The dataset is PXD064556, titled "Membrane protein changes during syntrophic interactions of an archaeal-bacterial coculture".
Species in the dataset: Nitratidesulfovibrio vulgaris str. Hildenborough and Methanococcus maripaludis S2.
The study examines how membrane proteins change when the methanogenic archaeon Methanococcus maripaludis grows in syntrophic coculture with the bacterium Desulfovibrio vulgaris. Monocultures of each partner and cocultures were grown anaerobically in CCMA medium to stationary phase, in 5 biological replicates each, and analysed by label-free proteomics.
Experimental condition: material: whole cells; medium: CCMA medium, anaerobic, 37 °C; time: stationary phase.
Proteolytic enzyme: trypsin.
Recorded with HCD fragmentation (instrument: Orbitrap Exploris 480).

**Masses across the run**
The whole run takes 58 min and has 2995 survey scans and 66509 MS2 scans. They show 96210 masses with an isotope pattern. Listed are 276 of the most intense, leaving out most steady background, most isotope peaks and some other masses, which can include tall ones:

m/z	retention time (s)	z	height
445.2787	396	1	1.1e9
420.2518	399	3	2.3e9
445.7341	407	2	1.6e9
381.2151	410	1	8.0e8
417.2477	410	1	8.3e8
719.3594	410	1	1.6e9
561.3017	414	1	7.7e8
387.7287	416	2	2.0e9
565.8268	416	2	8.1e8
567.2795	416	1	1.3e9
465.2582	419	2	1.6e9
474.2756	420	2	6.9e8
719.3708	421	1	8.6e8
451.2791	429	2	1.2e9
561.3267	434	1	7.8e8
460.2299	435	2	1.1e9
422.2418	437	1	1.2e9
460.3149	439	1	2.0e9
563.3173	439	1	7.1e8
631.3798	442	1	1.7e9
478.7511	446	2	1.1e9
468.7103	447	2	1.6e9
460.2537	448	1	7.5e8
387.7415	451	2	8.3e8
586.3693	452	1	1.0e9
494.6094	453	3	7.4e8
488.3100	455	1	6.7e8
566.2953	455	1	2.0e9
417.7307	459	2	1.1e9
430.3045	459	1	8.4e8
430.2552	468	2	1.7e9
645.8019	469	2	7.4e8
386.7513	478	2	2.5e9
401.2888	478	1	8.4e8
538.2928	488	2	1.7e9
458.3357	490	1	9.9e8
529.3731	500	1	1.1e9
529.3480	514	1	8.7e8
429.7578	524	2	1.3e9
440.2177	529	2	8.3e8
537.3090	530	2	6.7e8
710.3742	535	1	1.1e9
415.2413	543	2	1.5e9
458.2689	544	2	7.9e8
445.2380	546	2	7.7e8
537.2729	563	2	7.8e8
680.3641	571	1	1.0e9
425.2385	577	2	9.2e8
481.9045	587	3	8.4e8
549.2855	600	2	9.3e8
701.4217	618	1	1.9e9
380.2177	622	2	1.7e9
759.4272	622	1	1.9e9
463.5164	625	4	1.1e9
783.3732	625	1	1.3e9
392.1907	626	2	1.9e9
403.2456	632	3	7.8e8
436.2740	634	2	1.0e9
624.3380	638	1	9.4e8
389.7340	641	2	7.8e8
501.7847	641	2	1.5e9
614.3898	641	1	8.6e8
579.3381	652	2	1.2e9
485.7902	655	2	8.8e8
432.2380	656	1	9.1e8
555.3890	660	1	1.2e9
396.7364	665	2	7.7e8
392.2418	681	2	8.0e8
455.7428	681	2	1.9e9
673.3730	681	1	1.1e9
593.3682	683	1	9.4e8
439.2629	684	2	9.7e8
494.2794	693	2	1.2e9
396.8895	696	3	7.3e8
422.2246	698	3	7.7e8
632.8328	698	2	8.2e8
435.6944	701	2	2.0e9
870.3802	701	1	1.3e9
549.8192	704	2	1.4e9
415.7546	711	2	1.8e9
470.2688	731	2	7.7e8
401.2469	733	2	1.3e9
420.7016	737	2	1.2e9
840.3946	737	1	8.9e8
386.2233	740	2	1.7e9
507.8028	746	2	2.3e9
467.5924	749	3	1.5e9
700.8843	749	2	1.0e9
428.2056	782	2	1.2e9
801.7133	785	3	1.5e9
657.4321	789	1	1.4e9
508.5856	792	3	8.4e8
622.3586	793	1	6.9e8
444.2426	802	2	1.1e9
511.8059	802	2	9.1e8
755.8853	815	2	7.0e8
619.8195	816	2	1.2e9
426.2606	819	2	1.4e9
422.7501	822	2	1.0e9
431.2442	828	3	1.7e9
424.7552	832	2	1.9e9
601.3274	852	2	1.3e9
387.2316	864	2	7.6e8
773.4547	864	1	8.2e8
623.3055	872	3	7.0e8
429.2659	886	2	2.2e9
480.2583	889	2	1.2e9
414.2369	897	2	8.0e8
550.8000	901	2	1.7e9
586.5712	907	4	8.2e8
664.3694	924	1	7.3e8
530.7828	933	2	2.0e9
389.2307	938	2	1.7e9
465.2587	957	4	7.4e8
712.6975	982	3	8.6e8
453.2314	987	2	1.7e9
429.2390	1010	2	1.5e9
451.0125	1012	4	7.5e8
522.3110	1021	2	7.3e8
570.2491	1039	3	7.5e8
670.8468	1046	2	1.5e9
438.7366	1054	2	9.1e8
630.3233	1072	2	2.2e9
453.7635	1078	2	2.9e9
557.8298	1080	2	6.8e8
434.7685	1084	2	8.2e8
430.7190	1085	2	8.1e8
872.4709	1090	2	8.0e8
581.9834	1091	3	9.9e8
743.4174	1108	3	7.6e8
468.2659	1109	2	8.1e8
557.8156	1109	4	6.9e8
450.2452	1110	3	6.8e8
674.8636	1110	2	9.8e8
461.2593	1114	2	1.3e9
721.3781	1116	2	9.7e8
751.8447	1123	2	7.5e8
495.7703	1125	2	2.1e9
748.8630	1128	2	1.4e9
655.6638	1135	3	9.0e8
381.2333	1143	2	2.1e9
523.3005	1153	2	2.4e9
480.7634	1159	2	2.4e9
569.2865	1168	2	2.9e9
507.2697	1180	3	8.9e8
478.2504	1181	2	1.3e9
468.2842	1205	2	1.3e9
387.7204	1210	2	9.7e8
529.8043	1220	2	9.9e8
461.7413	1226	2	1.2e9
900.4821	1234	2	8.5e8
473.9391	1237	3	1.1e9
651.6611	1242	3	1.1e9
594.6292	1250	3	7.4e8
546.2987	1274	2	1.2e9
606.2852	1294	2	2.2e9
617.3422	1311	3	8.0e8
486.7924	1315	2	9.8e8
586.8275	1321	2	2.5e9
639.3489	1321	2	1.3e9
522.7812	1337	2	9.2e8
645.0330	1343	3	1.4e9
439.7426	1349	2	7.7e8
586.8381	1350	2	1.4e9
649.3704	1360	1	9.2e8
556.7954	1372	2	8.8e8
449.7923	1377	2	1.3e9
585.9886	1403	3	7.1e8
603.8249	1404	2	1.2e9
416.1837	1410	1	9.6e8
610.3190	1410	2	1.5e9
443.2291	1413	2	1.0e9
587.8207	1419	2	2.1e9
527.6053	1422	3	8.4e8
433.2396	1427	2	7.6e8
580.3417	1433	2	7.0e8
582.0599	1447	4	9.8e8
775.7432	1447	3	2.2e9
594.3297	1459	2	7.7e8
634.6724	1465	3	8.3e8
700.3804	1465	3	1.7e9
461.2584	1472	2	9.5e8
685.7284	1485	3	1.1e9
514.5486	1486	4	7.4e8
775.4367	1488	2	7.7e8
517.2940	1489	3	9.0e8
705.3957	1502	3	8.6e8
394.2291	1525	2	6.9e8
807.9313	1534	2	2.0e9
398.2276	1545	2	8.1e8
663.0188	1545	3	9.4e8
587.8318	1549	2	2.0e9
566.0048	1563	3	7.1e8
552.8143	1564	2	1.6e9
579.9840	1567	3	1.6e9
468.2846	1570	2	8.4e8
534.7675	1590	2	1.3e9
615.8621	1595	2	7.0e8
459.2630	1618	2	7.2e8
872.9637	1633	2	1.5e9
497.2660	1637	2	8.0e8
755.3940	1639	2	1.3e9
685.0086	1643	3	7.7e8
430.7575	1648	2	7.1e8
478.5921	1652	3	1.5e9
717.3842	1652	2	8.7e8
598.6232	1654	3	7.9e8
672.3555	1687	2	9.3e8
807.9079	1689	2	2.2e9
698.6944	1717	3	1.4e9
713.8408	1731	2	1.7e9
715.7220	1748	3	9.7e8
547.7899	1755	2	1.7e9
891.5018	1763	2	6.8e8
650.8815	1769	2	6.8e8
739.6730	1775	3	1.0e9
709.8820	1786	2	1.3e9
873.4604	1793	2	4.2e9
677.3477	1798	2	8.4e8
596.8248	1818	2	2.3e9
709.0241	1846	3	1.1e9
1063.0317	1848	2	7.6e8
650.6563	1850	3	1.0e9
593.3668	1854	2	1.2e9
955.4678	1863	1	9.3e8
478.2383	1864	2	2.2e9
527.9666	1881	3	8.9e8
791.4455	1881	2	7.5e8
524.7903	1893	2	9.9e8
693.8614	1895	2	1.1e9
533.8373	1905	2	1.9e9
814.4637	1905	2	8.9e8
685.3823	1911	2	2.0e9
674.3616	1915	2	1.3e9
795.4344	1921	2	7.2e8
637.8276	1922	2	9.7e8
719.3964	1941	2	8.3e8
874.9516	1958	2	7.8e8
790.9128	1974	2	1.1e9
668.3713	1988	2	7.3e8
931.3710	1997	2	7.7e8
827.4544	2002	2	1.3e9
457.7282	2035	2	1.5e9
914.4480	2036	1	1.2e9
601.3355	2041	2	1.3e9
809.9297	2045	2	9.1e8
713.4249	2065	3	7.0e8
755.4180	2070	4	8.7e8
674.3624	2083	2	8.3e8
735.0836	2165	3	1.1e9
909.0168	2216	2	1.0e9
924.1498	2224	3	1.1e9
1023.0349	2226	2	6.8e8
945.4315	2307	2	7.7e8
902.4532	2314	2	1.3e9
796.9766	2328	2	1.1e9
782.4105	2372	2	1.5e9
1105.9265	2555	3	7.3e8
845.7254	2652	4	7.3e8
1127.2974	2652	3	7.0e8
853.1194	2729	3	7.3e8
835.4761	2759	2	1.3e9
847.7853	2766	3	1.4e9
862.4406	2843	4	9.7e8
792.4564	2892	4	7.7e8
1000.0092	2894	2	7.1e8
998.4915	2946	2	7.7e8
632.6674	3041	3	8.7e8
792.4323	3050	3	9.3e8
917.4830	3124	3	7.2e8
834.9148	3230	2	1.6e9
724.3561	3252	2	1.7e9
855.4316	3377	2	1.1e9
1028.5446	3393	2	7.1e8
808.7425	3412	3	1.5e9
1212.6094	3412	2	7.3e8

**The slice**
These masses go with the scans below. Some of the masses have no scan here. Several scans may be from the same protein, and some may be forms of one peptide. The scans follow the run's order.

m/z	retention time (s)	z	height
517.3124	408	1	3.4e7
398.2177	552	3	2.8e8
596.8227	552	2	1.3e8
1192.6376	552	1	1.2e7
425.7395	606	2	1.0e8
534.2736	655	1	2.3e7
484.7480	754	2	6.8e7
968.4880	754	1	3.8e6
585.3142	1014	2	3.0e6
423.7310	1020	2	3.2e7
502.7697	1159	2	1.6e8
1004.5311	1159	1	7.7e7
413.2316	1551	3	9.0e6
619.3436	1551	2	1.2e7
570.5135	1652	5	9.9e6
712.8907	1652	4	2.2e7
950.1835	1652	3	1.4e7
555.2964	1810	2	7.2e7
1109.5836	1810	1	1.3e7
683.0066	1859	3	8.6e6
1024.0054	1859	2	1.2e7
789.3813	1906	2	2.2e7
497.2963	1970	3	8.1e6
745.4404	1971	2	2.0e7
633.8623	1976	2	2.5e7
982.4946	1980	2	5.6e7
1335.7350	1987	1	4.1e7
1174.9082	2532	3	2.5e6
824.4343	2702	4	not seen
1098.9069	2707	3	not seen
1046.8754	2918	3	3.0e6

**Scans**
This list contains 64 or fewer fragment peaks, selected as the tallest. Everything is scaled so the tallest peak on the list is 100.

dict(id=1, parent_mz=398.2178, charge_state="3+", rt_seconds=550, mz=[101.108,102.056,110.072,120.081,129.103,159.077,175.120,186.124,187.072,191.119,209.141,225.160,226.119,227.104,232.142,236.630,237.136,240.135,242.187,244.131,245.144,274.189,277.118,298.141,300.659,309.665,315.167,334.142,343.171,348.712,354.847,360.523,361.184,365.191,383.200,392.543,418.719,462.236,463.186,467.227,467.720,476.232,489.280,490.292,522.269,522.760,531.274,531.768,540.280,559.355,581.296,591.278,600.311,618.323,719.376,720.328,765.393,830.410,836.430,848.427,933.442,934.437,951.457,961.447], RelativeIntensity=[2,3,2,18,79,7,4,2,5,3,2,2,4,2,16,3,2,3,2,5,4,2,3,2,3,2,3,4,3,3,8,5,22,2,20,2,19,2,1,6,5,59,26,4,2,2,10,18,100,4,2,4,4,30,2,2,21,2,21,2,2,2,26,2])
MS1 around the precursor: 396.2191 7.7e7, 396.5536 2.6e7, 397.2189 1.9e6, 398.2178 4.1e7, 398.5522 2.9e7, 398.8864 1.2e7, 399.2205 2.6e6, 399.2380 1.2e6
Possible peptides:
1. IKDAFEKEGR, probability 0.99
Interpreted peaks:
- 101.11: imm K
- 102.06: imm E
- 120.08: imm F
- 159.08: int. DA-CO
- 175.12: y1
- 187.07: int. DA
- 225.16: b2-NH3
- 232.14: y2
- 236.63: y4-NH3^2
- 242.19: b2
- 244.13: int. KD
- 245.14: y4^2
- 277.12: int. FE
- 300.66: y5-H2O^2
- 309.67: y5^2
- 315.17: int. KDA
- 334.14: int. DAF
- 343.17: y3-H2O
- 360.52: y9^3
- 361.18: y3
- 383.20: y6^2
- 392.54: prec-NH3^3
- 418.72: y7^2
- 462.24: int. KDAF
- 463.19: int. DAFE
- 467.23: y8-H2O^2
- 467.72: y8-NH3^2
- 476.23: y8^2
- 489.28: y4
- 531.27: y9-H2O^2
- 531.77: y9-NH3^2
- 540.28: y9^2
- 600.31: y5-H2O
- 618.32: y5
- 765.39: y6
- 836.43: y7
- 933.44: y8-H2O
- 934.44: y8-NH3
- 951.46: y8

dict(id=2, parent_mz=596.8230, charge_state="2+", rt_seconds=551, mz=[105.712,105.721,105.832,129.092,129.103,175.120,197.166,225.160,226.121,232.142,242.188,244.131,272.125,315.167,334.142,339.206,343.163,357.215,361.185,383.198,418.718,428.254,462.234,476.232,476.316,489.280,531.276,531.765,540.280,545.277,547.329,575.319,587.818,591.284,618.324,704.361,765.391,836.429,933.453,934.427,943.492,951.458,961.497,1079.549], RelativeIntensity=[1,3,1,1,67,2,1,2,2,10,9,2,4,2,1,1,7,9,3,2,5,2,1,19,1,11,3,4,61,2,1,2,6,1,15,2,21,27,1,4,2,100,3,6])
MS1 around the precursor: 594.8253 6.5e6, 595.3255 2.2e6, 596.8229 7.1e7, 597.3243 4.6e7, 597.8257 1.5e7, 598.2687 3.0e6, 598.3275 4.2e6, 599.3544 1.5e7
Same neutral mass as scan 1, at another charge and at about the same time. Recurring here: that scan's y5, y6, y6^2, y7, y7^2, y8, y8^2 and y9^2.
Possible peptides:
1. IKDAFEKEGR, probability 0.99
Interpreted peaks:
- 175.12: y1
- 225.16: b2-NH3
- 232.14: y2
- 242.19: b2
- 244.13: int. KD
- 315.17: int. KDA
- 334.14: int. DAF
- 339.21: b3-H2O
- 357.22: b3
- 361.19: y3
- 383.20: y6^2
- 418.72: y7^2
- 428.25: b4
- 462.23: int. KDAF
- 476.23: y8^2
- 489.28: y4
- 531.28: y9-H2O^2
- 531.77: y9-NH3^2
- 540.28: y9^2
- 547.33: a5
- 575.32: b5
- 587.82: prec-H2O^2
- 618.32: y5
- 704.36: b6
- 765.39: y6
- 836.43: y7
- 933.45: y8-H2O
- 934.43: y8-NH3
- 943.49: b8-H2O
- 951.46: y8
- 961.50: b8
- 1079.55: y9

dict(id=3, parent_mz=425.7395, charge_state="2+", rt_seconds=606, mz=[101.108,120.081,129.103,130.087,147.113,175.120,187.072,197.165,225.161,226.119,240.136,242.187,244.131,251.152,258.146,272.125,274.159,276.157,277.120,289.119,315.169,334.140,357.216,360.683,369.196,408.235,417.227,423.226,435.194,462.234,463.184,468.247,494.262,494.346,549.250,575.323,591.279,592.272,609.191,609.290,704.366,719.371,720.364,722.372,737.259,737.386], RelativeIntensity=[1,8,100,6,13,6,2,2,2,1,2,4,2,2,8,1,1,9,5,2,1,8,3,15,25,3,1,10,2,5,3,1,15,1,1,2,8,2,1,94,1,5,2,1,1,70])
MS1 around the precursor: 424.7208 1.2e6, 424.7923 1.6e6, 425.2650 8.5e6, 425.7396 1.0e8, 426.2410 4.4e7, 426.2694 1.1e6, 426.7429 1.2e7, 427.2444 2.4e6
Against scan 2, the neutral mass is about 342.17 Da lighter. The peaks in common include scan 2's b2, b3, b5 and b6. Shifted by that mass: that scan's y4 to 147.11 (y1 here), y5 to 276.16 (y2 here), y6 to 423.23 (y3 here), y7 to 494.26 (y4 here), y8 to 609.29 (y5 here).
Possible peptides:
1. IKDAFEK, probability 0.99
Interpreted peaks:
- 101.11: imm K
- 120.08: imm F
- 129.10: y1-H2O
- 130.09: y1-NH3
- 147.11: y1
- 187.07: int. DA
- 225.16: b2-NH3
- 242.19: b2
- 244.13: int. KD
- 258.15: y2-H2O
- 276.16: y2
- 277.12: int. FE
- 315.17: int. KDA
- 334.14: int. DAF
- 357.22: b3
- 360.68: y6-NH3^2
- 369.20: y6^2
- 417.23: prec-NH3^2
- 423.23: y3
- 462.23: int. KDAF
- 463.18: int. DAFE
- 494.26: y4
- 575.32: b5
- 591.28: y5-H2O
- 609.29: y5
- 704.37: b6
- 719.37: y6-H2O
- 720.36: y6-NH3
- 737.39: y6

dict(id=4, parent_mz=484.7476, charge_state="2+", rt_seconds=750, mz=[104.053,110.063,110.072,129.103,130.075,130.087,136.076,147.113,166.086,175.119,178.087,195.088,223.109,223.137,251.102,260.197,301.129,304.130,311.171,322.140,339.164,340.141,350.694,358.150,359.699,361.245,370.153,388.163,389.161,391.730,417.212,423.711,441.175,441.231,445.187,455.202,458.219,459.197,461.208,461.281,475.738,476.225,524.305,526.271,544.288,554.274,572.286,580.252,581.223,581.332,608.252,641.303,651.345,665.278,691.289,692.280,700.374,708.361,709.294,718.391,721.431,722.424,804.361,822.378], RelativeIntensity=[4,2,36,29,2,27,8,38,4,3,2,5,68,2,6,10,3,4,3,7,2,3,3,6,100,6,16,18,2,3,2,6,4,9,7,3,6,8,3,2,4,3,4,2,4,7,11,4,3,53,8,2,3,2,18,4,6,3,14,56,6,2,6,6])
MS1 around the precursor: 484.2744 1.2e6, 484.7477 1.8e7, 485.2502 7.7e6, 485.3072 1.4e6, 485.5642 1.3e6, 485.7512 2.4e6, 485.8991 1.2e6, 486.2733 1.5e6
Possible peptides:
1. SYHGYTLK, probability 0.99
Interpreted peaks:
- 110.07: imm H
- 129.10: y1-H2O
- 130.09: y1-NH3
- 136.08: imm Y
- 147.11: y1
- 195.09: int. HG
- 223.11: a2
- 251.10: b2
- 260.20: y2
- 301.13: int. YH
- 304.13: int. GYT-H2O
- 322.14: int. GYT
- 350.69: y6-H2O^2
- 358.15: int. YHG
- 359.70: y6^2
- 361.25: y3
- 370.15: b3-H2O
- 388.16: b3
- 441.23: y7^2
- 445.19: b4
- 459.20: int. HGYT
- 475.74: prec-H2O^2
- 524.31: y4
- 580.25: a5
- 581.33: y5
- 608.25: b5
- 691.29: b6-H2O
- 700.37: y6-H2O
- 709.29: b6
- 718.39: y6
- 804.36: b7-H2O
- 822.38: b7

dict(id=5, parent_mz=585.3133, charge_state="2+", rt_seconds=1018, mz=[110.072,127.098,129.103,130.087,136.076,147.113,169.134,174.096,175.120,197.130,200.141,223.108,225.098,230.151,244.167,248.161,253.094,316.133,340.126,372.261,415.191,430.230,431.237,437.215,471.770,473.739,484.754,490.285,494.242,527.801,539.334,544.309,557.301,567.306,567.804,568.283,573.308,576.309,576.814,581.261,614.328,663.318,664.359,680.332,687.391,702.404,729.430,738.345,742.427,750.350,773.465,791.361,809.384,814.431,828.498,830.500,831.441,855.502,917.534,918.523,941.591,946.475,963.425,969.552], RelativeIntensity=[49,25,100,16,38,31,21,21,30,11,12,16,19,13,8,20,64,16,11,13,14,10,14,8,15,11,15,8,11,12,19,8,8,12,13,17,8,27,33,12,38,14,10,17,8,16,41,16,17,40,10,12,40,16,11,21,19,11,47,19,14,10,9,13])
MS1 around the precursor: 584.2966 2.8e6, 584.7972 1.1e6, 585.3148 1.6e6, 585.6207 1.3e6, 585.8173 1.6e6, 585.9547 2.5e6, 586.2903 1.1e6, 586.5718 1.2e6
Possible peptides:
1. DHSGALVEITK, probability 0.99
Interpreted peaks:
- 110.07: imm H
- 129.10: y1-H2O
- 130.09: y1-NH3
- 147.11: y1
- 225.10: a2
- 230.15: y2-H2O
- 248.16: y2
- 253.09: b2
- 340.13: b3
- 490.29: y4
- 527.80: y10^2
- 576.31: prec-H2O^2
- 576.81: prec-H2O^2 iso1
- 581.26: b6
- 680.33: b7
- 773.47: y7
- 791.36: b8-H2O
- 809.38: b8
- 830.50: y8
- 917.53: y9
Probably co-isolated: EHATLEGAPVSGAAGEMK, charge 3, m/z 585.62; its peaks: y7 663.32, b7 738.35, y8 750.35, y10 946.48

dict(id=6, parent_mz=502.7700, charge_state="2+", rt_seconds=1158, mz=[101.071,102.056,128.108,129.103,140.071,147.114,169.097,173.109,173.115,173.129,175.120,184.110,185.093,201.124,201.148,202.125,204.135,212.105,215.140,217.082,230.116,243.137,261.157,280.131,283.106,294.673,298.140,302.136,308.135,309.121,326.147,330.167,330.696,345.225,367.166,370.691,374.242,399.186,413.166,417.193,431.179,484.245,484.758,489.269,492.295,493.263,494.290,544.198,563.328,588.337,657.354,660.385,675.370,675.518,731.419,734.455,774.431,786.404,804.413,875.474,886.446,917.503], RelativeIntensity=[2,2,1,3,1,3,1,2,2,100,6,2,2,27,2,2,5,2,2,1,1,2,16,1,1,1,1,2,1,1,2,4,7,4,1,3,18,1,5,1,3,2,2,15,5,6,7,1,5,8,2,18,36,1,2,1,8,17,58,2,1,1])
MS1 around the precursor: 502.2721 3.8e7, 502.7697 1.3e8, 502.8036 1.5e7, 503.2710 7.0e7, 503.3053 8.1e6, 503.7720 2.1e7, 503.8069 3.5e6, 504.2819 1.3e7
Possible peptides:
1. SLESVDLGGK, probability 0.99
Interpreted peaks:
- 102.06: imm E
- 129.10: y1-H2O
- 147.11: y1
- 173.13: a2
- 201.12: b2
- 202.13: b2 iso1
- 204.14: y2
- 215.14: int. LE-CO
- 217.08: int. ES
- 243.14: int. LE
- 261.16: y3
- 294.67: y6^2
- 302.14: int. SVD
- 330.17: b3
- 374.24: y4
- 399.19: b4-H2O
- 431.18: int. ESVD
- 489.27: y5
- 588.34: y6
- 657.35: y7-H2O
- 675.37: y7
- 786.40: y8-H2O
- 804.41: y8
- 917.50: y9
Probably co-isolated: QTNPAFGIR, charge 2, m/z 502.27; its peaks: y1 175.12, b2 230.12, y3 345.23, y4 492.30, y5 563.33, y6 660.39, y7 774.43, y8 875.47

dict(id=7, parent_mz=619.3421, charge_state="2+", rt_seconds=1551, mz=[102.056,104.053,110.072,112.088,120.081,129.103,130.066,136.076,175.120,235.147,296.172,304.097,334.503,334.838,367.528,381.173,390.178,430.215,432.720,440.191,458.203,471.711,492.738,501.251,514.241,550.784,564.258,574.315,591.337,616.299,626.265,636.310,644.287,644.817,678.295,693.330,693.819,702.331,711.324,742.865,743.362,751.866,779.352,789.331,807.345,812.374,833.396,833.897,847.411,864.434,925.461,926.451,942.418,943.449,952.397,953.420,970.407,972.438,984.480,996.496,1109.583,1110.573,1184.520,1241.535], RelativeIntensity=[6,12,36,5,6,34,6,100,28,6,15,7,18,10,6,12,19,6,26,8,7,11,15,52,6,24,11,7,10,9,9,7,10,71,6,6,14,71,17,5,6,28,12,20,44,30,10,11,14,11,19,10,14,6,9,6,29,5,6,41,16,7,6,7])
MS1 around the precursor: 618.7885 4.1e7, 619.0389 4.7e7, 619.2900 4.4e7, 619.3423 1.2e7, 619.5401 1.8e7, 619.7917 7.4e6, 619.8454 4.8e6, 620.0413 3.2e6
Possible peptides:
1. KLALTFGSMGGR, probability 0.99
Interpreted peaks:
- 104.05: imm M
- 112.09: imm R-NH3
- 120.08: imm F
- 175.12: y1
- 564.26: y6
- 711.32: y7
- 812.37: y8
- 925.46: y9
- 996.50: y10
- 1109.58: y11
Probably co-isolated: EGDRWYYVDGMVHGSEPYRR, charge 4, m/z 618.79; its peaks: b4 458.20, y4 591.34, b6 807.35, y7 864.43, b7 970.41, b10 1241.54

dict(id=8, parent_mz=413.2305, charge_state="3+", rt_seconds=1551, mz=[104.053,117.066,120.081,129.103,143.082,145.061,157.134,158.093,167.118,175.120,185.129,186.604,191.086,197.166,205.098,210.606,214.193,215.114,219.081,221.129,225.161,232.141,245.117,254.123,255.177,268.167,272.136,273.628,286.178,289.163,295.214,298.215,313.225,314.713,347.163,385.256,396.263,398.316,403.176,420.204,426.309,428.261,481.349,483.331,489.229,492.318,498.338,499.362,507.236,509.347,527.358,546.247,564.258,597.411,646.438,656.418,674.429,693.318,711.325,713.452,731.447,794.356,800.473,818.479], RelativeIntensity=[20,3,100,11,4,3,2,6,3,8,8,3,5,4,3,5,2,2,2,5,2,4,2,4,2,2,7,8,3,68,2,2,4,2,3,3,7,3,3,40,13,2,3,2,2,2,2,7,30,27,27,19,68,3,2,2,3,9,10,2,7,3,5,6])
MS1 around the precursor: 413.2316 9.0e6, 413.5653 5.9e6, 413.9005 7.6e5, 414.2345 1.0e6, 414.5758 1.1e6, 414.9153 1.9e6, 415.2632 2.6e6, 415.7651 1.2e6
Same neutral mass as scan 7, in a different charge state and at about the same time. Shared peaks include that scan's y1, y6 and y7.
Possible peptides:
1. KLALTFGSMGGR, probability 0.99
Interpreted peaks:
- 104.05: imm M
- 117.07: int. GS-CO
- 120.08: imm F
- 145.06: int. GS
- 157.13: int. LA-CO
- 158.09: y1-NH3
- 175.12: y1
- 185.13: int. LA
- 191.09: int. SM-CO
- 205.10: int. FG
- 210.61: y4^2
- 214.19: a2
- 215.11: y2-NH3
- 219.08: int. SM
- 225.16: b2-NH3
- 232.14: y2
- 245.12: y5-H2O^2
- 254.12: y5^2
- 255.18: b5-H2O^2
- 268.17: int. ALT-H2O
- 272.14: y3-NH3
- 273.63: y6-H2O^2
- 286.18: int. ALT
- 289.16: y3
- 295.21: b3-H2O
- 298.22: int. LAL
- 313.23: b3
- 347.16: y7-H2O^2
- 398.32: a4
- 403.18: y4-NH3
- 420.20: y4
- 426.31: b4
- 489.23: y5-H2O
- 499.36: a5
- 507.24: y5
- 509.35: b5-H2O
- 527.36: b5
- 546.25: y6-H2O
- 564.26: y6
- 656.42: b6-H2O
- 674.43: b6
- 693.32: y7-H2O
- 711.33: y7
- 731.45: b7
- 800.47: b8-H2O
- 818.48: b8

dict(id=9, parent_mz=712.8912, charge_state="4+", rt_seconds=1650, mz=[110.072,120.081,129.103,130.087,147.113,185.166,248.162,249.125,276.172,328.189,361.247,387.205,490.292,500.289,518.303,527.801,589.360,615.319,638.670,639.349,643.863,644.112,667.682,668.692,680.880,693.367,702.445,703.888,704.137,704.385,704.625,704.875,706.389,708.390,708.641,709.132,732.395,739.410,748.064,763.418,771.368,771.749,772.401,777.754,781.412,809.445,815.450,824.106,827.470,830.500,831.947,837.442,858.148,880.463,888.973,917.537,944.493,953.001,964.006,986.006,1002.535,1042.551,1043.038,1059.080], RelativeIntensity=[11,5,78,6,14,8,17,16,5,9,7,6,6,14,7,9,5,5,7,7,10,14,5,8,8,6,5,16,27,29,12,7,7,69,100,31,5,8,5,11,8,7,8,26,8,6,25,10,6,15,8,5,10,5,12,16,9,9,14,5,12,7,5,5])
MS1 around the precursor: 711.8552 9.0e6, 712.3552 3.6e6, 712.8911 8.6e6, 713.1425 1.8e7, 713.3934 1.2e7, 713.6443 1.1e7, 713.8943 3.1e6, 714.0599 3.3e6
Against scan 5, this peptide measures about 1678.92 Da heavier. The peaks in common include that scan's y1, y2, y4, y8, y9 and y10^2.
Possible peptides:
1. EFKIDVIVQNHVEKDHSGALVEITK, probability 0.99
Interpreted peaks:
- 110.07: imm H
- 120.08: imm F
- 129.10: y1-H2O
- 130.09: y1-NH3
- 147.11: y1
- 248.16: y2
- 249.13: a2
- 276.17: int. FK
- 328.19: int. IDV
- 361.25: y3
- 387.21: b3-H2O
- 490.29: y4
- 500.29: b4-H2O
- 518.30: b4
- 527.80: y10^2
- 589.36: y5
- 615.32: b5-H2O
- 643.86: y23^4
- 644.11: y23^4 iso1
- 668.69: y18^3
- 702.45: y6
- 704.88: y13-H2O^2
- 706.39: y19^3
- 708.39: prec-H2O^4
- 708.64: prec-NH3^4
- 732.40: b6
- 739.41: y20^3
- 763.42: y14^2
- 777.75: y21^3
- 815.45: y22^3
- 827.47: b7-H2O
- 830.50: y8
- 831.95: y15^2
- 858.15: y23^3
- 880.46: y16-NH3^2
- 888.97: y16^2
- 917.54: y9
- 944.49: y17-NH3^2
- 953.00: y17^2
- 1002.54: y18^2
- 1059.08: y19^2

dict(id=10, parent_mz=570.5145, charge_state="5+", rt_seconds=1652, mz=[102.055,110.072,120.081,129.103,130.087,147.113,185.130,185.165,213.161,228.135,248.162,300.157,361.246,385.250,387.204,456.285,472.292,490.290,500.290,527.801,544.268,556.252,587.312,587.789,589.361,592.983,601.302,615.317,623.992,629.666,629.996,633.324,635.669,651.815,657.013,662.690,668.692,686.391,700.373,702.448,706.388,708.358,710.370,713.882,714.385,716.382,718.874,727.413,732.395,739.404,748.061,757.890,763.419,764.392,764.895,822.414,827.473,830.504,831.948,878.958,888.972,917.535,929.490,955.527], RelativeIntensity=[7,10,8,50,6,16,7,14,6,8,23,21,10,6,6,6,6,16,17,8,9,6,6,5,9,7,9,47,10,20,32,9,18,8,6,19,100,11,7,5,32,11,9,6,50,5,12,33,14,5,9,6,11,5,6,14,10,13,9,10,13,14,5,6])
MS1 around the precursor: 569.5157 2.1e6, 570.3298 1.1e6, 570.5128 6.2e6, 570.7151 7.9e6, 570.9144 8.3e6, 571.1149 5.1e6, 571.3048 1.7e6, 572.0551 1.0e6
Same neutral mass as scan 9, in a different charge state and at about the same time. The peaks in common include that scan's y9, y10^2, y14^2, y15^2, y16^2, y18^3, y19^3 and y20^3.
Possible peptides:
1. EFKIDVIVQNHVEKDHSGALVEITK, probability 0.99
Interpreted peaks:
- 102.06: a1
- 110.07: imm H
- 120.08: imm F
- 129.10: y1-H2O
- 130.09: y1-NH3
- 147.11: y1
- 185.13: int. AL
- 185.17: int. VI-CO
- 213.16: int. VI
- 228.14: int. VQ
- 248.16: y2
- 361.25: y3
- 387.20: b3-H2O
- 456.29: int. KIDV
- 490.29: y4
- 500.29: b4-H2O
- 527.80: y10^2
- 589.36: y5
- 592.98: y16^3
- 615.32: b5-H2O
- 633.32: b5
- 635.67: y17^3
- 668.69: y18^3
- 702.45: y6
- 706.39: y19^3
- 713.88: y13^2
- 714.39: b6-H2O
- 732.40: b6
- 739.40: y20^3
- 763.42: y14^2
- 827.47: b7-H2O
- 830.50: y8
- 831.95: y15^2
- 888.97: y16^2
- 917.54: y9

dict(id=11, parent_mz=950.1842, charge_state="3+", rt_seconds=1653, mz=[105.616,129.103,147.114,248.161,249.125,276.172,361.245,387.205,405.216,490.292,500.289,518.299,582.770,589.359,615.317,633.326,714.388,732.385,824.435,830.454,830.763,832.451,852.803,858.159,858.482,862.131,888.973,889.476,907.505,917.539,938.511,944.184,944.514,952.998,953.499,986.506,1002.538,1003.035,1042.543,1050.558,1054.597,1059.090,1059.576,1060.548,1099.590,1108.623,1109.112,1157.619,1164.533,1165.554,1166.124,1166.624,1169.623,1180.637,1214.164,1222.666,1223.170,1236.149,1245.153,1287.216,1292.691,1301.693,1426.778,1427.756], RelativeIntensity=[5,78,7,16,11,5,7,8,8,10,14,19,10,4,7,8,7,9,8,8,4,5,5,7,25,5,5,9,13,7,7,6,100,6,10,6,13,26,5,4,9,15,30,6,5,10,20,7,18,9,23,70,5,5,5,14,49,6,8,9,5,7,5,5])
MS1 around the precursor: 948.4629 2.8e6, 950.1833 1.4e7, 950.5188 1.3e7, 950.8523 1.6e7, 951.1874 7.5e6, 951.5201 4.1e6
The same neutral mass as scan 9, at another charge and at about the same time. Shared peaks include scan 9's y3, y4, y5, y9, y16^2, y17^2, y18^2 and y19^2.
Possible peptides:
1. EFKIDVIVQNHVEKDHSGALVEITK, probability 0.99
Interpreted peaks:
- 129.10: y1-H2O
- 147.11: y1
- 248.16: y2
- 249.13: a2
- 276.17: int. FK
- 361.25: y3
- 387.21: b3-H2O
- 405.22: b3
- 490.29: y4
- 500.29: b4-H2O
- 518.30: b4
- 589.36: y5
- 615.32: b5-H2O
- 633.33: b5
- 714.39: b6-H2O
- 888.97: y16^2
- 889.48: b15-NH3^2
- 917.54: y9
- 944.18: prec-H2O^3
- 944.51: prec-NH3^3
- 953.00: y17^2
- 953.50: y17^2 iso1
- 1002.54: y18^2
- 1003.04: y18^2 iso1
- 1050.56: y19-NH3^2
- 1054.60: y10
- 1059.09: y19^2
- 1099.59: y20-H2O^2
- 1108.62: y20^2
- 1157.62: y21-NH3^2
- 1166.12: y21^2
- 1169.62: y11
- 1214.16: y22-NH3^2
- 1222.67: y22^2
- 1236.15: b22-NH3^2
- 1292.69: b23-NH3^2
- 1426.78: y13

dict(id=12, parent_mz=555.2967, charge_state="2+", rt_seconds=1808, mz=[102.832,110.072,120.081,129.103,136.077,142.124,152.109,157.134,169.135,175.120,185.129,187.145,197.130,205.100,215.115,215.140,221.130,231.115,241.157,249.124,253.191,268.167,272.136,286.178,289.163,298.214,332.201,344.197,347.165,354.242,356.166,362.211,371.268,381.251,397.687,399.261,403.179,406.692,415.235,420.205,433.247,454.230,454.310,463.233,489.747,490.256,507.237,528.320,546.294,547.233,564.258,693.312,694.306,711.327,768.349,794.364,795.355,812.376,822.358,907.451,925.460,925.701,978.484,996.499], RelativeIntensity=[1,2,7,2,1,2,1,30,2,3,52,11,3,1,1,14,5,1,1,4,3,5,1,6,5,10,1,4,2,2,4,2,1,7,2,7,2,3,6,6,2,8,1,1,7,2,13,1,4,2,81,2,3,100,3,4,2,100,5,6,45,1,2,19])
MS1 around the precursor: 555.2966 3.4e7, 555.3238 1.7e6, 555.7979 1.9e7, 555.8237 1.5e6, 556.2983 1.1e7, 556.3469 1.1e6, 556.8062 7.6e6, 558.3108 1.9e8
Relative to scan 7, this peptide measures about 128.09 Da lighter. Shared peaks include that scan's y1, y6, y7, y8, y9 and y10.
Possible peptides:
1. LALTFGSMGGR, probability 0.99
Interpreted peaks:
- 120.08: imm F
- 157.13: a2
- 175.12: y1
- 185.13: b2
- 187.15: int. LT-CO
- 197.13: int. LT-H2O
- 205.10: int. FG
- 215.12: y2-NH3
- 215.14: int. LT
- 221.13: int. TF-CO
- 231.12: int. TF-H2O
- 249.12: int. TF
- 268.17: int. ALT-H2O
- 272.14: y3-NH3
- 286.18: int. ALT
- 289.16: y3
- 298.21: b3
- 344.20: int. LTF-H2O
- 347.17: y7-H2O^2
- 356.17: y7^2
- 362.21: int. LTF
- 371.27: a4
- 381.25: b4-H2O
- 397.69: y8-H2O^2
- 399.26: b4
- 403.18: y4-NH3
- 406.69: y8^2
- 420.21: y4
- 433.25: int. ALTF
- 454.23: y9-H2O^2
- 463.23: y9^2
- 489.75: y10-H2O^2
- 507.24: y5
- 528.32: b5-H2O
- 546.29: prec-H2O^2
- 547.23: y6-NH3
- 564.26: y6
- 693.31: y7-H2O
- 694.31: y7-NH3
- 711.33: y7
- 794.36: y8-H2O
- 795.36: y8-NH3
- 812.38: y8
- 907.45: y9-H2O
- 925.46: y9
- 978.48: y10-H2O
- 996.50: y10

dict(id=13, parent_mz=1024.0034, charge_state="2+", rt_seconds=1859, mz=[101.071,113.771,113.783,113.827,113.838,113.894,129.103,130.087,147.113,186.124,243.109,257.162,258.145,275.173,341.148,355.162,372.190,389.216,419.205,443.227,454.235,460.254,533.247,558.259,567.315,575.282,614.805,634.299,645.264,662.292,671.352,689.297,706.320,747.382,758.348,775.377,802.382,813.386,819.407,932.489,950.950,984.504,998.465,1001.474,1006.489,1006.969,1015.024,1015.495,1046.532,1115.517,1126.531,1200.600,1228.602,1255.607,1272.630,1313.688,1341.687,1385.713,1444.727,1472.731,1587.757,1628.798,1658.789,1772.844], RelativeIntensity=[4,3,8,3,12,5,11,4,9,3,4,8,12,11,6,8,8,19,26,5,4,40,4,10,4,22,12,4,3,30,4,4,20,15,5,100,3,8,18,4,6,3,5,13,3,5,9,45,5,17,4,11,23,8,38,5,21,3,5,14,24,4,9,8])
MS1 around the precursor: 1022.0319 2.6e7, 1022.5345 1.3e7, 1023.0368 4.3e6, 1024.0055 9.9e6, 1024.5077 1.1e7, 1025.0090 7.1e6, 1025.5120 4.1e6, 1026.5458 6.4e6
Possible peptides:
1. RFDNEIPENILMDANQK, probability 0.99
Interpreted peaks:
- 101.07: imm Q
- 129.10: y1-H2O
- 130.09: y1-NH3
- 147.11: y1
- 243.11: int. NQ
- 257.16: y2-H2O
- 258.15: y2-NH3
- 275.17: y2
- 341.15: int. PEN
- 372.19: y3-NH3
- 389.22: y3
- 419.21: b3
- 443.23: y4-NH3
- 460.25: y4
- 533.25: b4
- 558.26: b9^2
- 567.32: int. PENIL
- 575.28: y5
- 614.81: b10^2
- 634.30: a5
- 645.26: b5-NH3
- 662.29: b5
- 671.35: b11^2
- 689.30: y6-NH3
- 706.32: y6
- 747.38: a6
- 758.35: b6-NH3
- 775.38: b6
- 802.38: y7-NH3
- 819.41: y7
- 932.49: y8
- 950.95: b16^2
- 1001.47: b8
- 1015.50: prec-NH3^2
- 1046.53: y9
- 1115.52: b9
- 1200.60: a10
- 1228.60: b10
- 1255.61: y11-NH3
- 1272.63: y11
- 1313.69: a11
- 1341.69: b11
- 1385.71: y12
- 1444.73: a12
- 1472.73: b12
- 1587.76: b13
- 1628.80: y14
- 1658.79: b14
- 1772.84: b15

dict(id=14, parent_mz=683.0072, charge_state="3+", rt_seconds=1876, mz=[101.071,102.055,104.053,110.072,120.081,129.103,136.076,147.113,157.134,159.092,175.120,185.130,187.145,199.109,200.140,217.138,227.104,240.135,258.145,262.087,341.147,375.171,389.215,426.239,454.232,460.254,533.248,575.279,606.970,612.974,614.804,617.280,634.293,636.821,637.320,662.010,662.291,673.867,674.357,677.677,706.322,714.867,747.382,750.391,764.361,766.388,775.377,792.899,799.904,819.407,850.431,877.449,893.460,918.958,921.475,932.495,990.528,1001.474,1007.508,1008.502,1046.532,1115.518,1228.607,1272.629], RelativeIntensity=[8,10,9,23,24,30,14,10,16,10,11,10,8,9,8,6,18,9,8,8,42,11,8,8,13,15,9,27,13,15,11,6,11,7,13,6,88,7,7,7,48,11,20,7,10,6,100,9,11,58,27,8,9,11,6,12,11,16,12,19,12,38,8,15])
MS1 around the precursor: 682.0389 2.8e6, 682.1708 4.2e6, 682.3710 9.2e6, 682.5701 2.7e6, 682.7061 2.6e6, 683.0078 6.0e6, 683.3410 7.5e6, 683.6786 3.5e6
The same neutral mass as scan 13, at another charge and at about the same time. Shared peaks include that scan's y3, y4, y5, y6, y7, y8, y9 and y11.
Possible peptides:
1. RFDNEIPENILMDANQK, probability 0.99
Interpreted peaks:
- 101.07: imm Q
- 102.06: imm E
- 104.05: imm M
- 120.08: imm F
- 129.10: y1-H2O
- 147.11: y1
- 199.11: int. PE-CO
- 227.10: int. PE
- 258.15: y2-NH3
- 341.15: int. PEN
- 389.22: y3
- 454.23: int. NEIP
- 460.25: y4
- 533.25: b4
- 575.28: y5
- 614.80: b10^2
- 634.29: a5
- 636.82: y11^2
- 662.29: b5
- 706.32: y6
- 747.38: a6
- 775.38: b6
- 819.41: y7
- 932.50: y8
- 1001.47: b8
- 1046.53: y9
- 1115.52: b9
- 1228.61: b10
- 1272.63: y11

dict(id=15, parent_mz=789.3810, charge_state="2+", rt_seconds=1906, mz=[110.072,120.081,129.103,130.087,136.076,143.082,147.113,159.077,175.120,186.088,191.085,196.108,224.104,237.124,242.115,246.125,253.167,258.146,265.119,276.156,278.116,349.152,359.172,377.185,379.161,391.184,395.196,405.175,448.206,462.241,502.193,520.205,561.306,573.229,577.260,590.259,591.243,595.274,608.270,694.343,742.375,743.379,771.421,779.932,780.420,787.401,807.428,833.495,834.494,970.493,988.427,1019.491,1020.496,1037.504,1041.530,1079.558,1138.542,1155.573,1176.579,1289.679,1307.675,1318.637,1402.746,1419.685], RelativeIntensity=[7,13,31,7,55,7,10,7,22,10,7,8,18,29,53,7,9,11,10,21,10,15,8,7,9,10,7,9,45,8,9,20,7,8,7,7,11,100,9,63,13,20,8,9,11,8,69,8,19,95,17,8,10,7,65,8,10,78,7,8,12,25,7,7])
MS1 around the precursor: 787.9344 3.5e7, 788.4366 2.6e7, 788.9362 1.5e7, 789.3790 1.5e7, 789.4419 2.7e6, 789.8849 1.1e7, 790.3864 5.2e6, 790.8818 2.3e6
Possible peptides:
1. GTTYNAYLVFGDEK, probability 0.99
Interpreted peaks:
- 120.08: imm F
- 129.10: y1-H2O
- 130.09: y1-NH3
- 136.08: imm Y
- 147.11: y1
- 159.08: b2
- 186.09: int. NA
- 237.12: int. TY-CO
- 242.12: b3-H2O
- 258.15: y2-H2O
- 265.12: int. TY
- 276.16: y2
- 278.12: int. YN
- 349.15: int. YNA
- 379.16: int. TYN
- 391.18: y3
- 405.18: b4-H2O
- 448.21: y4
- 520.21: b5-NH3
- 577.26: y5-H2O
- 590.26: b6-H2O
- 591.24: b6-NH3
- 595.27: y5
- 608.27: b6
- 694.34: y6
- 807.43: y7
- 970.49: y8
- 1041.53: y9
- 1138.54: y10-NH3
- 1155.57: y10
- 1318.64: y11
- 1419.69: y12

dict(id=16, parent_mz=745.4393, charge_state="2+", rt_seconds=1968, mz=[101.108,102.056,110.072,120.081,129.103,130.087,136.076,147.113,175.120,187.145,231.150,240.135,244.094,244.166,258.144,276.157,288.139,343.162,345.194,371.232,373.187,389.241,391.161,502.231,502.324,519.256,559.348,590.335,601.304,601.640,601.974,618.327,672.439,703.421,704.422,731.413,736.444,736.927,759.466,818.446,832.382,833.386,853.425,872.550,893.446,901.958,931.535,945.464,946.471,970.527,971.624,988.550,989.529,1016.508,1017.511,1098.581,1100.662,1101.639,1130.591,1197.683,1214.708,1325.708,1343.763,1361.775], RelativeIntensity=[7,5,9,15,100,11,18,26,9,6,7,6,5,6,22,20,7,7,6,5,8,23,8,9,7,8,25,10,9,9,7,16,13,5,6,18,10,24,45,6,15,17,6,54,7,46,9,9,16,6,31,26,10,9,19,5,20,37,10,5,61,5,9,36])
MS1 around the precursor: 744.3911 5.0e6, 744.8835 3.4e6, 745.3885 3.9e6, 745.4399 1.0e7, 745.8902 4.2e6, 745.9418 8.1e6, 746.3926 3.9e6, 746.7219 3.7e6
Possible peptides:
1. KFNEVISLGLLEK, probability 0.99
Interpreted peaks:
- 101.11: a1
- 102.06: imm E
- 120.08: imm F
- 129.10: y1-H2O
- 130.09: y1-NH3
- 147.11: y1
- 244.09: int. NE
- 258.14: y2-H2O
- 276.16: y2
- 343.16: int. NEV
- 371.23: y3-H2O
- 373.19: b3-NH3
- 389.24: y3
- 391.16: int. FNE
- 502.23: b4-NH3
- 502.32: y4
- 519.26: b4
- 559.35: y5
- 590.34: a5
- 601.30: b5-NH3
- 618.33: b5
- 672.44: y6
- 703.42: a6
- 731.41: b6
- 736.93: prec-NH3^2
- 759.47: y7
- 818.45: b7
- 872.55: y8
- 931.54: b8
- 971.62: y9
- 988.55: b9
- 1100.66: y10
- 1101.64: b10
- 1197.68: b11-NH3
- 1214.71: b11
- 1343.76: b12
- 1361.78: y12
Probably co-isolated: MGVALALGDDIDAAR, charge 2, m/z 744.39; its peaks: y1 175.12, b3 288.14, y8 832.38, y9 945.46, y10 1016.51

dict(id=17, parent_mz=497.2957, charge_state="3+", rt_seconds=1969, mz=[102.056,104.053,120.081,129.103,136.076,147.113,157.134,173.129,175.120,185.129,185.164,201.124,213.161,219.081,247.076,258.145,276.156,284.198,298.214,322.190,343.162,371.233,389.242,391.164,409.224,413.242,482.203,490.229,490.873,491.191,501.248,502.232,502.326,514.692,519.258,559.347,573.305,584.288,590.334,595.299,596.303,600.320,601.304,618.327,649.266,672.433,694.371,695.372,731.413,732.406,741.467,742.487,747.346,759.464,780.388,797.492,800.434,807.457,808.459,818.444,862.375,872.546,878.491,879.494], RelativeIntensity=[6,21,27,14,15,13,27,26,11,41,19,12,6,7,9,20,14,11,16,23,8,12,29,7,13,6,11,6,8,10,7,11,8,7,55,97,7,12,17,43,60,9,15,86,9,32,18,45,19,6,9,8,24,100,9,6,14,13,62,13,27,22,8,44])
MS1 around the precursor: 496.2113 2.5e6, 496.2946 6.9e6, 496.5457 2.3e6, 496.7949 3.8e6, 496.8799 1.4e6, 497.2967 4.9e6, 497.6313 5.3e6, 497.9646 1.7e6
The same neutral mass as scan 16, at another charge and at about the same time. The peaks in common include that scan's y1, y2, y3, y4, y5, y6, y7 and y8.
Possible peptides:
1. KFNEVISLGLLEK, probability 0.99
Interpreted peaks:
- 102.06: imm E
- 120.08: imm F
- 129.10: y1-H2O
- 147.11: y1
- 173.13: int. IS-CO
- 185.16: int. VI-CO
- 201.12: int. IS
- 213.16: int. VI
- 258.15: y2-H2O
- 276.16: y2
- 284.20: int. LGL
- 343.16: int. NEV
- 371.23: y3-H2O
- 389.24: y3
- 391.16: int. FNE
- 413.24: int. GLLE
- 490.23: int. FNEV
- 501.25: b4-H2O
- 502.23: b4-NH3
- 502.33: y4
- 519.26: b4
- 559.35: y5
- 590.33: a5
- 600.32: b5-H2O
- 601.30: b5-NH3
- 618.33: b5
- 672.43: y6
- 731.41: b6
- 759.46: y7
- 800.43: b7-H2O
- 818.44: b7
- 872.55: y8
Probably co-isolated: IALVWYAR, charge 2, m/z 496.29; its peaks: y1 175.12, b2 185.13, b3 298.21, y4 595.30, y5 694.37, y6 807.46, y7 878.49

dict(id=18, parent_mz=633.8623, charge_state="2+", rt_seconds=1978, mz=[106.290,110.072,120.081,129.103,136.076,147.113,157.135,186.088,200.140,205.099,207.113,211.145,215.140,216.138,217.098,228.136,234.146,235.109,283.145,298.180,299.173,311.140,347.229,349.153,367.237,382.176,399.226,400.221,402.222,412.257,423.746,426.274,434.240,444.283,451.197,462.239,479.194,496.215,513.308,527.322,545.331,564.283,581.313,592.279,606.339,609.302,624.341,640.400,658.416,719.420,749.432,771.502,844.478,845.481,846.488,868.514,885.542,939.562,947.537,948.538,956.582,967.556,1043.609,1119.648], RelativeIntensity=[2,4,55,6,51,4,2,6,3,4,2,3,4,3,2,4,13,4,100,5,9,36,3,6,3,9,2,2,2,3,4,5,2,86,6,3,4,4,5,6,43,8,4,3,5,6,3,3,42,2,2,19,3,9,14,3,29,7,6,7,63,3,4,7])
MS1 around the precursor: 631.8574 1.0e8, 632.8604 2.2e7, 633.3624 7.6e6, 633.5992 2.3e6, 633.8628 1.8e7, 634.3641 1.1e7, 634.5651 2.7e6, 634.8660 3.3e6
Possible peptides:
1. FYANLITPLSK, probability 0.99
Interpreted peaks:
- 120.08: imm F
- 129.10: y1-H2O
- 136.08: imm Y
- 147.11: y1
- 186.09: int. AN
- 200.14: int. NL-CO
- 207.11: int. YA-CO
- 211.15: int. PL
- 215.14: int. IT
- 216.14: y2-H2O
- 228.14: int. NL
- 234.15: y2
- 235.11: int. YA
- 283.15: a2
- 298.18: int. PLS
- 299.17: int. ANL
- 311.14: b2
- 347.23: y3
- 349.15: int. YAN
- 382.18: b3
- 399.23: int. TPLS
- 412.26: int. ANLI
- 426.27: y4-H2O
- 444.28: y4
- 462.24: int. YANL
- 479.19: b4-NH3
- 527.32: y5-H2O
- 545.33: y5
- 581.31: a5
- 592.28: b5-NH3
- 609.30: b5
- 640.40: y6-H2O
- 658.42: y6
- 771.50: y7
- 868.51: y8-NH3
- 885.54: y8
- 939.56: y9-NH3
- 956.58: y9
- 1119.65: y10

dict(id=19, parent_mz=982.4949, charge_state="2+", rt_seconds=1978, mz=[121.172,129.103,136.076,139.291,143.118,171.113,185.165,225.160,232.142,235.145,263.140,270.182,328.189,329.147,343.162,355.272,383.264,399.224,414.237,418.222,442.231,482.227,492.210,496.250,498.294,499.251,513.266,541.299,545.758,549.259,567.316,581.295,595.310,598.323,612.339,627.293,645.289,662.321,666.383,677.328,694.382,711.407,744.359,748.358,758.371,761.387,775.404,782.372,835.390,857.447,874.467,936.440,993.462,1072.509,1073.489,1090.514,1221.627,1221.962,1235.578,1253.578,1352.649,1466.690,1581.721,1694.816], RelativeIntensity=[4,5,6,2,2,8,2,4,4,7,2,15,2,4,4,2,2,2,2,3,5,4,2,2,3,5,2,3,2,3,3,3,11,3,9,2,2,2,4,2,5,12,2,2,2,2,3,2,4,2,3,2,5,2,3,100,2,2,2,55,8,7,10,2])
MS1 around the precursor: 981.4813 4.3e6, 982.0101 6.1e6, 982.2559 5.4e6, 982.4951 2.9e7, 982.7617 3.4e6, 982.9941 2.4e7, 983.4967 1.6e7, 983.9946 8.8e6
Possible peptides:
1. VAVIDNVYPGTSAQMWGR, probability 0.99
Interpreted peaks:
- 136.08: imm Y
- 143.12: a2
- 171.11: b2
- 232.14: y2
- 235.15: int. VY-CO
- 263.14: int. VY
- 270.18: b3
- 328.19: int. VID
- 329.15: int. DNV
- 343.16: int. IDN
- 355.27: a4
- 383.26: b4
- 399.22: int. AVID
- 418.22: y3
- 442.23: int. VIDN
- 492.21: int. DNVY
- 498.29: b5
- 545.76: y10^2
- 549.26: y4
- 595.31: b6-NH3
- 612.34: b6
- 627.29: y11^2
- 677.33: y5
- 694.38: b7-NH3
- 711.41: b7
- 748.36: y6
- 835.39: y7
- 857.45: b8-NH3
- 874.47: b8
- 936.44: y8
- 993.46: y9
- 1072.51: y10-H2O
- 1073.49: y10-NH3
- 1090.51: y10
- 1235.58: y11-H2O
- 1253.58: y11
- 1352.65: y12
- 1466.69: y13
- 1581.72: y14
- 1694.82: y15

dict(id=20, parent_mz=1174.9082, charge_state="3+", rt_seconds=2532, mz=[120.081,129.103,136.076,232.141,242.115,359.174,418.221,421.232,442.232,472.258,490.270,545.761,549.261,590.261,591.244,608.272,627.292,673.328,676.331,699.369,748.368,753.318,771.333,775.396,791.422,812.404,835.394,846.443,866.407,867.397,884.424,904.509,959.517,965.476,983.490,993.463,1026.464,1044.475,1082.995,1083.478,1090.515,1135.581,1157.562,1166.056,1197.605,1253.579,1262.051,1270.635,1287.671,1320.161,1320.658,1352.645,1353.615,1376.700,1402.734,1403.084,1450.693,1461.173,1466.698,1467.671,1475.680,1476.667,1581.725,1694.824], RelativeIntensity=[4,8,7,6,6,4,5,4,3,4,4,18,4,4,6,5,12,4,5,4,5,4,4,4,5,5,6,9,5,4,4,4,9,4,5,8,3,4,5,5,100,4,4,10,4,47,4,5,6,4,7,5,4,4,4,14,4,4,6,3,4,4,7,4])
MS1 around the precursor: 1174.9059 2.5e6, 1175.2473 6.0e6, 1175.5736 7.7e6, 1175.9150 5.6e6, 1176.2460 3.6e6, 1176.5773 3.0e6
Compared with scan 19, the neutral mass is about 1558.73 Da heavier. Recurring here: that scan's y10, y10^2, y11, y11^2, y12, y13, y14 and y15.
Possible peptides:
1. GTTYNAYLVFGDEKVAVIDNVYPGTSAQMWGR, probability 0.99
Interpreted peaks:
- 120.08: imm F
- 136.08: imm Y
- 232.14: y2
- 242.12: b3-H2O
- 418.22: y3
- 442.23: int. VIDN
- 545.76: y10^2
- 549.26: y4
- 590.26: b6-H2O
- 591.24: b6-NH3
- 608.27: b6
- 627.29: y11^2
- 748.37: y6
- 753.32: b7-H2O
- 771.33: b7
- 835.39: y7
- 866.41: b8-H2O
- 867.40: b8-NH3
- 884.42: b8
- 965.48: b9-H2O
- 983.49: b9
- 993.46: y9
- 1090.52: y10
- 1135.58: b21^2
- 1253.58: y11
- 1270.64: y23^2
- 1320.16: y24^2
- 1320.66: y24^2 iso1
- 1352.65: y12
- 1376.70: y25^2
- 1466.70: y13
- 1581.73: y14
- 1694.82: y15

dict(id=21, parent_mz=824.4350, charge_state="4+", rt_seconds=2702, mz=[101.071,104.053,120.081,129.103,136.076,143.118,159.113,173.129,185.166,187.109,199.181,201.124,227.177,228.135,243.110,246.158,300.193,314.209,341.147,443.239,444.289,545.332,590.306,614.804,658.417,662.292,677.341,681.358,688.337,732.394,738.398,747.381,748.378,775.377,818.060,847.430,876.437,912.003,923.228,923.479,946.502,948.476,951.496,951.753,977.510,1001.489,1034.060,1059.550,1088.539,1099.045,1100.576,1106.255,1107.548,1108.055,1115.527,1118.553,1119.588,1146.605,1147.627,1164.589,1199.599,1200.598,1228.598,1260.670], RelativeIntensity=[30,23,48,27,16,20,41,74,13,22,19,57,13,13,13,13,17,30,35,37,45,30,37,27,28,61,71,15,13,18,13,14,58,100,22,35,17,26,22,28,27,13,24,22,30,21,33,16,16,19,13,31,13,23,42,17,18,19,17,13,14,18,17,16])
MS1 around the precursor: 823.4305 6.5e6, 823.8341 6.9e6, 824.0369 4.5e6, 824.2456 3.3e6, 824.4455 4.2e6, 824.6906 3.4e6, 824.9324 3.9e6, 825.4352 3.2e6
Relative to scan 14, this peptide measures about 1247.71 Da heavier. The peaks in common include that scan's b5, b6, b8, b9, b10 and b10^2. Shifted by that mass, divided by the ion's charge: that scan's y11^2 to 1260.67 (y22^2 here).
Possible peptides:
1. RFDNEIPENILMDANQKFYANLITPLSK, probability 0.90
Interpreted peaks:
- 101.07: imm Q
- 104.05: imm M
- 120.08: imm F
- 129.10: y1-H2O
- 136.08: imm Y
- 341.15: int. PEN
- 444.29: y4
- 545.33: y5
- 614.80: b10^2
- 658.42: y6
- 662.29: b5
- 747.38: a6
- 775.38: b6
- 912.00: y16^2
- 977.51: y17^2
- 1001.49: b8
- 1034.06: y18^2
- 1088.54: b18^2
- 1115.53: b9
- 1147.63: y20^2
- 1228.60: b10
- 1260.67: y22^2

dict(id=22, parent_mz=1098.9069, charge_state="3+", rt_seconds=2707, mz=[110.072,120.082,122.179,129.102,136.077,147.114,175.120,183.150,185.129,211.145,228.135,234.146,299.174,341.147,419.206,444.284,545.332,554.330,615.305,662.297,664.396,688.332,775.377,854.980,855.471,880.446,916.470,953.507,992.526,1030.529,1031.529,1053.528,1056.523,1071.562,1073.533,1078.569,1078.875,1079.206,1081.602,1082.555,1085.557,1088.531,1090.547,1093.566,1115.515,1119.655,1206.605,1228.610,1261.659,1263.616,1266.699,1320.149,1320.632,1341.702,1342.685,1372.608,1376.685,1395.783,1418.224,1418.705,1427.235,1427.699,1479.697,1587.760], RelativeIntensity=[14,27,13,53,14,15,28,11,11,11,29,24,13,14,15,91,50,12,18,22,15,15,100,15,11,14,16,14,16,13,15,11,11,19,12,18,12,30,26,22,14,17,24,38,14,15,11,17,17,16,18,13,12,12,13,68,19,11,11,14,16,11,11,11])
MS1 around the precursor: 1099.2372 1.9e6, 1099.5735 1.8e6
The same neutral mass as scan 21, in a different charge state and at about the same time. Shared peaks include that scan's b5, b6, b9, b10, b18^2, y4 and y5.
Possible peptides:
1. RFDNEIPENILMDANQKFYANLITPLSK, probability 0.90
Interpreted peaks:
- 120.08: imm F
- 129.10: y1-H2O
- 136.08: imm Y
- 147.11: y1
- 234.15: y2
- 299.17: int. ANL
- 341.15: int. PEN
- 419.21: b3
- 444.28: y4
- 545.33: y5
- 662.30: b5
- 775.38: b6
- 1081.60: y19-H2O^2
- 1088.53: b18^2
- 1115.52: b9
- 1119.66: y10
- 1228.61: b10
- 1266.70: y11
- 1341.70: b11
- 1587.76: b13

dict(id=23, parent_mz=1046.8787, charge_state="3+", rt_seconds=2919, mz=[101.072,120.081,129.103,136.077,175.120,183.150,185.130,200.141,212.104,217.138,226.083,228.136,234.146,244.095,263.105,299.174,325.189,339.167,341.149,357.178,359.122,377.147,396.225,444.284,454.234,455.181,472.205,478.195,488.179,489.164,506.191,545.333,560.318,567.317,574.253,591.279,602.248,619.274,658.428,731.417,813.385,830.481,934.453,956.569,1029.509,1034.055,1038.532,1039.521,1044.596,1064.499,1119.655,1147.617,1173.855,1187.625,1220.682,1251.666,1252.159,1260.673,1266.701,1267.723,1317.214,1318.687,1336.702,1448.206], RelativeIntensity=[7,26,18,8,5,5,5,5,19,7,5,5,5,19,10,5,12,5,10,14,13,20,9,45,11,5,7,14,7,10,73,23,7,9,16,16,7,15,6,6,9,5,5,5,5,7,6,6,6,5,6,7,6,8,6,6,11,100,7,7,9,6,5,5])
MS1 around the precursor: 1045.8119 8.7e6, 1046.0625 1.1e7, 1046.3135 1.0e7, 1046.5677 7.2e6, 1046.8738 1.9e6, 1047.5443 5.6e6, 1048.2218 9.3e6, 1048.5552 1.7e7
Against scan 22, the neutral mass is about 156.08 Da lighter. Recurring here: that scan's y2, y4, y5, y10 and y11.
Possible peptides:
1. FDNEIPENILMDANQKFYANLITPLSK, probability 0.90
Interpreted peaks:
- 101.07: imm Q
- 120.08: imm F
- 129.10: y1-H2O
- 136.08: imm Y
- 200.14: int. NI-CO
- 226.08: int. NE-H2O
- 228.14: int. NI
- 234.15: y2
- 244.10: int. NE
- 263.11: b2
- 299.17: int. ANL
- 339.17: int. NEI-H2O
- 341.15: int. PEN
- 357.18: int. NEI
- 359.12: int. DNE
- 377.15: b3
- 444.28: y4
- 454.23: int. NEIP
- 472.21: int. DNEI
- 478.20: a4
- 488.18: b4-H2O
- 489.16: b4-NH3
- 506.19: b4
- 545.33: y5
- 567.32: int. PENIL
- 591.28: a5
- 602.25: b5-NH3
- 619.27: b5
- 956.57: y9
- 1034.06: y18^2
- 1119.66: y10
- 1147.62: y20^2
- 1251.67: y22-H2O^2
- 1252.16: y22-NH3^2
- 1260.67: y22^2
- 1266.70: y11
- 1317.21: y23^2

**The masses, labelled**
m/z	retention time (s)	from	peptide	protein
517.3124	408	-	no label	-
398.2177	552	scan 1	IKDAFEKEGR	Flavodoxin:Beta-lactamase-like (Q6LY56)
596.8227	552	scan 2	IKDAFEKEGR	Flavodoxin:Beta-lactamase-like (Q6LY56)
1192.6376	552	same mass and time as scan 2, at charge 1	IKDAFEKEGR	Flavodoxin:Beta-lactamase-like (Q6LY56)
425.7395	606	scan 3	IKDAFEK	Flavodoxin:Beta-lactamase-like (Q6LY56)
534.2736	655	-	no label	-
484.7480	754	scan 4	SYHGYTLK	Flavodoxin:Beta-lactamase-like (Q6LY56)
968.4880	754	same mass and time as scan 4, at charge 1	SYHGYTLK	Flavodoxin:Beta-lactamase-like (Q6LY56)
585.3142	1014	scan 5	DHSGALVEITK	Flavodoxin:Beta-lactamase-like (Q6LY56)
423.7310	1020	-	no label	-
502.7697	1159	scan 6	SLESVDLGGK	Flavodoxin:Beta-lactamase-like (Q6LY56)
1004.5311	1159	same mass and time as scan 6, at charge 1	SLESVDLGGK	Flavodoxin:Beta-lactamase-like (Q6LY56)
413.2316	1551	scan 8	KLALTFGSMGGR	a variant or close relative of Flavodoxin:Beta-lactamase-like (Q6LY56)
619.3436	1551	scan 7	KLALTFGSMGGR	a variant or close relative of Flavodoxin:Beta-lactamase-like (Q6LY56)
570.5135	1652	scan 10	EFKIDVIVQNHVEKDHSGALVEITK	Flavodoxin:Beta-lactamase-like (Q6LY56)
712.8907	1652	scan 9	EFKIDVIVQNHVEKDHSGALVEITK	Flavodoxin:Beta-lactamase-like (Q6LY56)
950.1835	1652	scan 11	EFKIDVIVQNHVEKDHSGALVEITK	Flavodoxin:Beta-lactamase-like (Q6LY56)
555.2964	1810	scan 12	LALTFGSMGGR	a variant or close relative of Flavodoxin:Beta-lactamase-like (Q6LY56)
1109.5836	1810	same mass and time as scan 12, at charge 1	LALTFGSMGGR	a variant or close relative of Flavodoxin:Beta-lactamase-like (Q6LY56)
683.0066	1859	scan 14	RFDNEIPENILMDANQK	Flavodoxin:Beta-lactamase-like (Q6LY56)
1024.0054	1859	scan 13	RFDNEIPENILMDANQK	Flavodoxin:Beta-lactamase-like (Q6LY56)
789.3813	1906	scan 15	GTTYNAYLVFGDEK	Flavodoxin:Beta-lactamase-like (Q6LY56)
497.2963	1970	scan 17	KFNEVISLGLLEK	Flavodoxin:Beta-lactamase-like (Q6LY56)
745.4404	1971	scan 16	KFNEVISLGLLEK	Flavodoxin:Beta-lactamase-like (Q6LY56)
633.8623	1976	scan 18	FYANLITPLSK	Flavodoxin:Beta-lactamase-like (Q6LY56)
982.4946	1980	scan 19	VAVIDNVYPGTSAQMWGR	Flavodoxin:Beta-lactamase-like (Q6LY56)
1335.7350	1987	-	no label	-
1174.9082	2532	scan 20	GTTYNAYLVFGDEKVAVIDNVYPGTSAQMWGR	Flavodoxin:Beta-lactamase-like (Q6LY56)
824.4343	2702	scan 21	RFDNEIPENILMDANQKFYANLITPLSK	Flavodoxin:Beta-lactamase-like (Q6LY56)
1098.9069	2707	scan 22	RFDNEIPENILMDANQKFYANLITPLSK	Flavodoxin:Beta-lactamase-like (Q6LY56)
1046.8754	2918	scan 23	FDNEIPENILMDANQKFYANLITPLSK	Flavodoxin:Beta-lactamase-like (Q6LY56)

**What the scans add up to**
- Scans 1, 2, 3, 4, 5, 6, 7, 8, 9, 10, 11, 12, 13, 14, 15, 16, 17, 18, 19, 20, 21, 22 and 23: 16 peptides of Flavodoxin:Beta-lactamase-like (MMP1135, Q6LY56, Methanococcus maripaludis) or of its close relatives.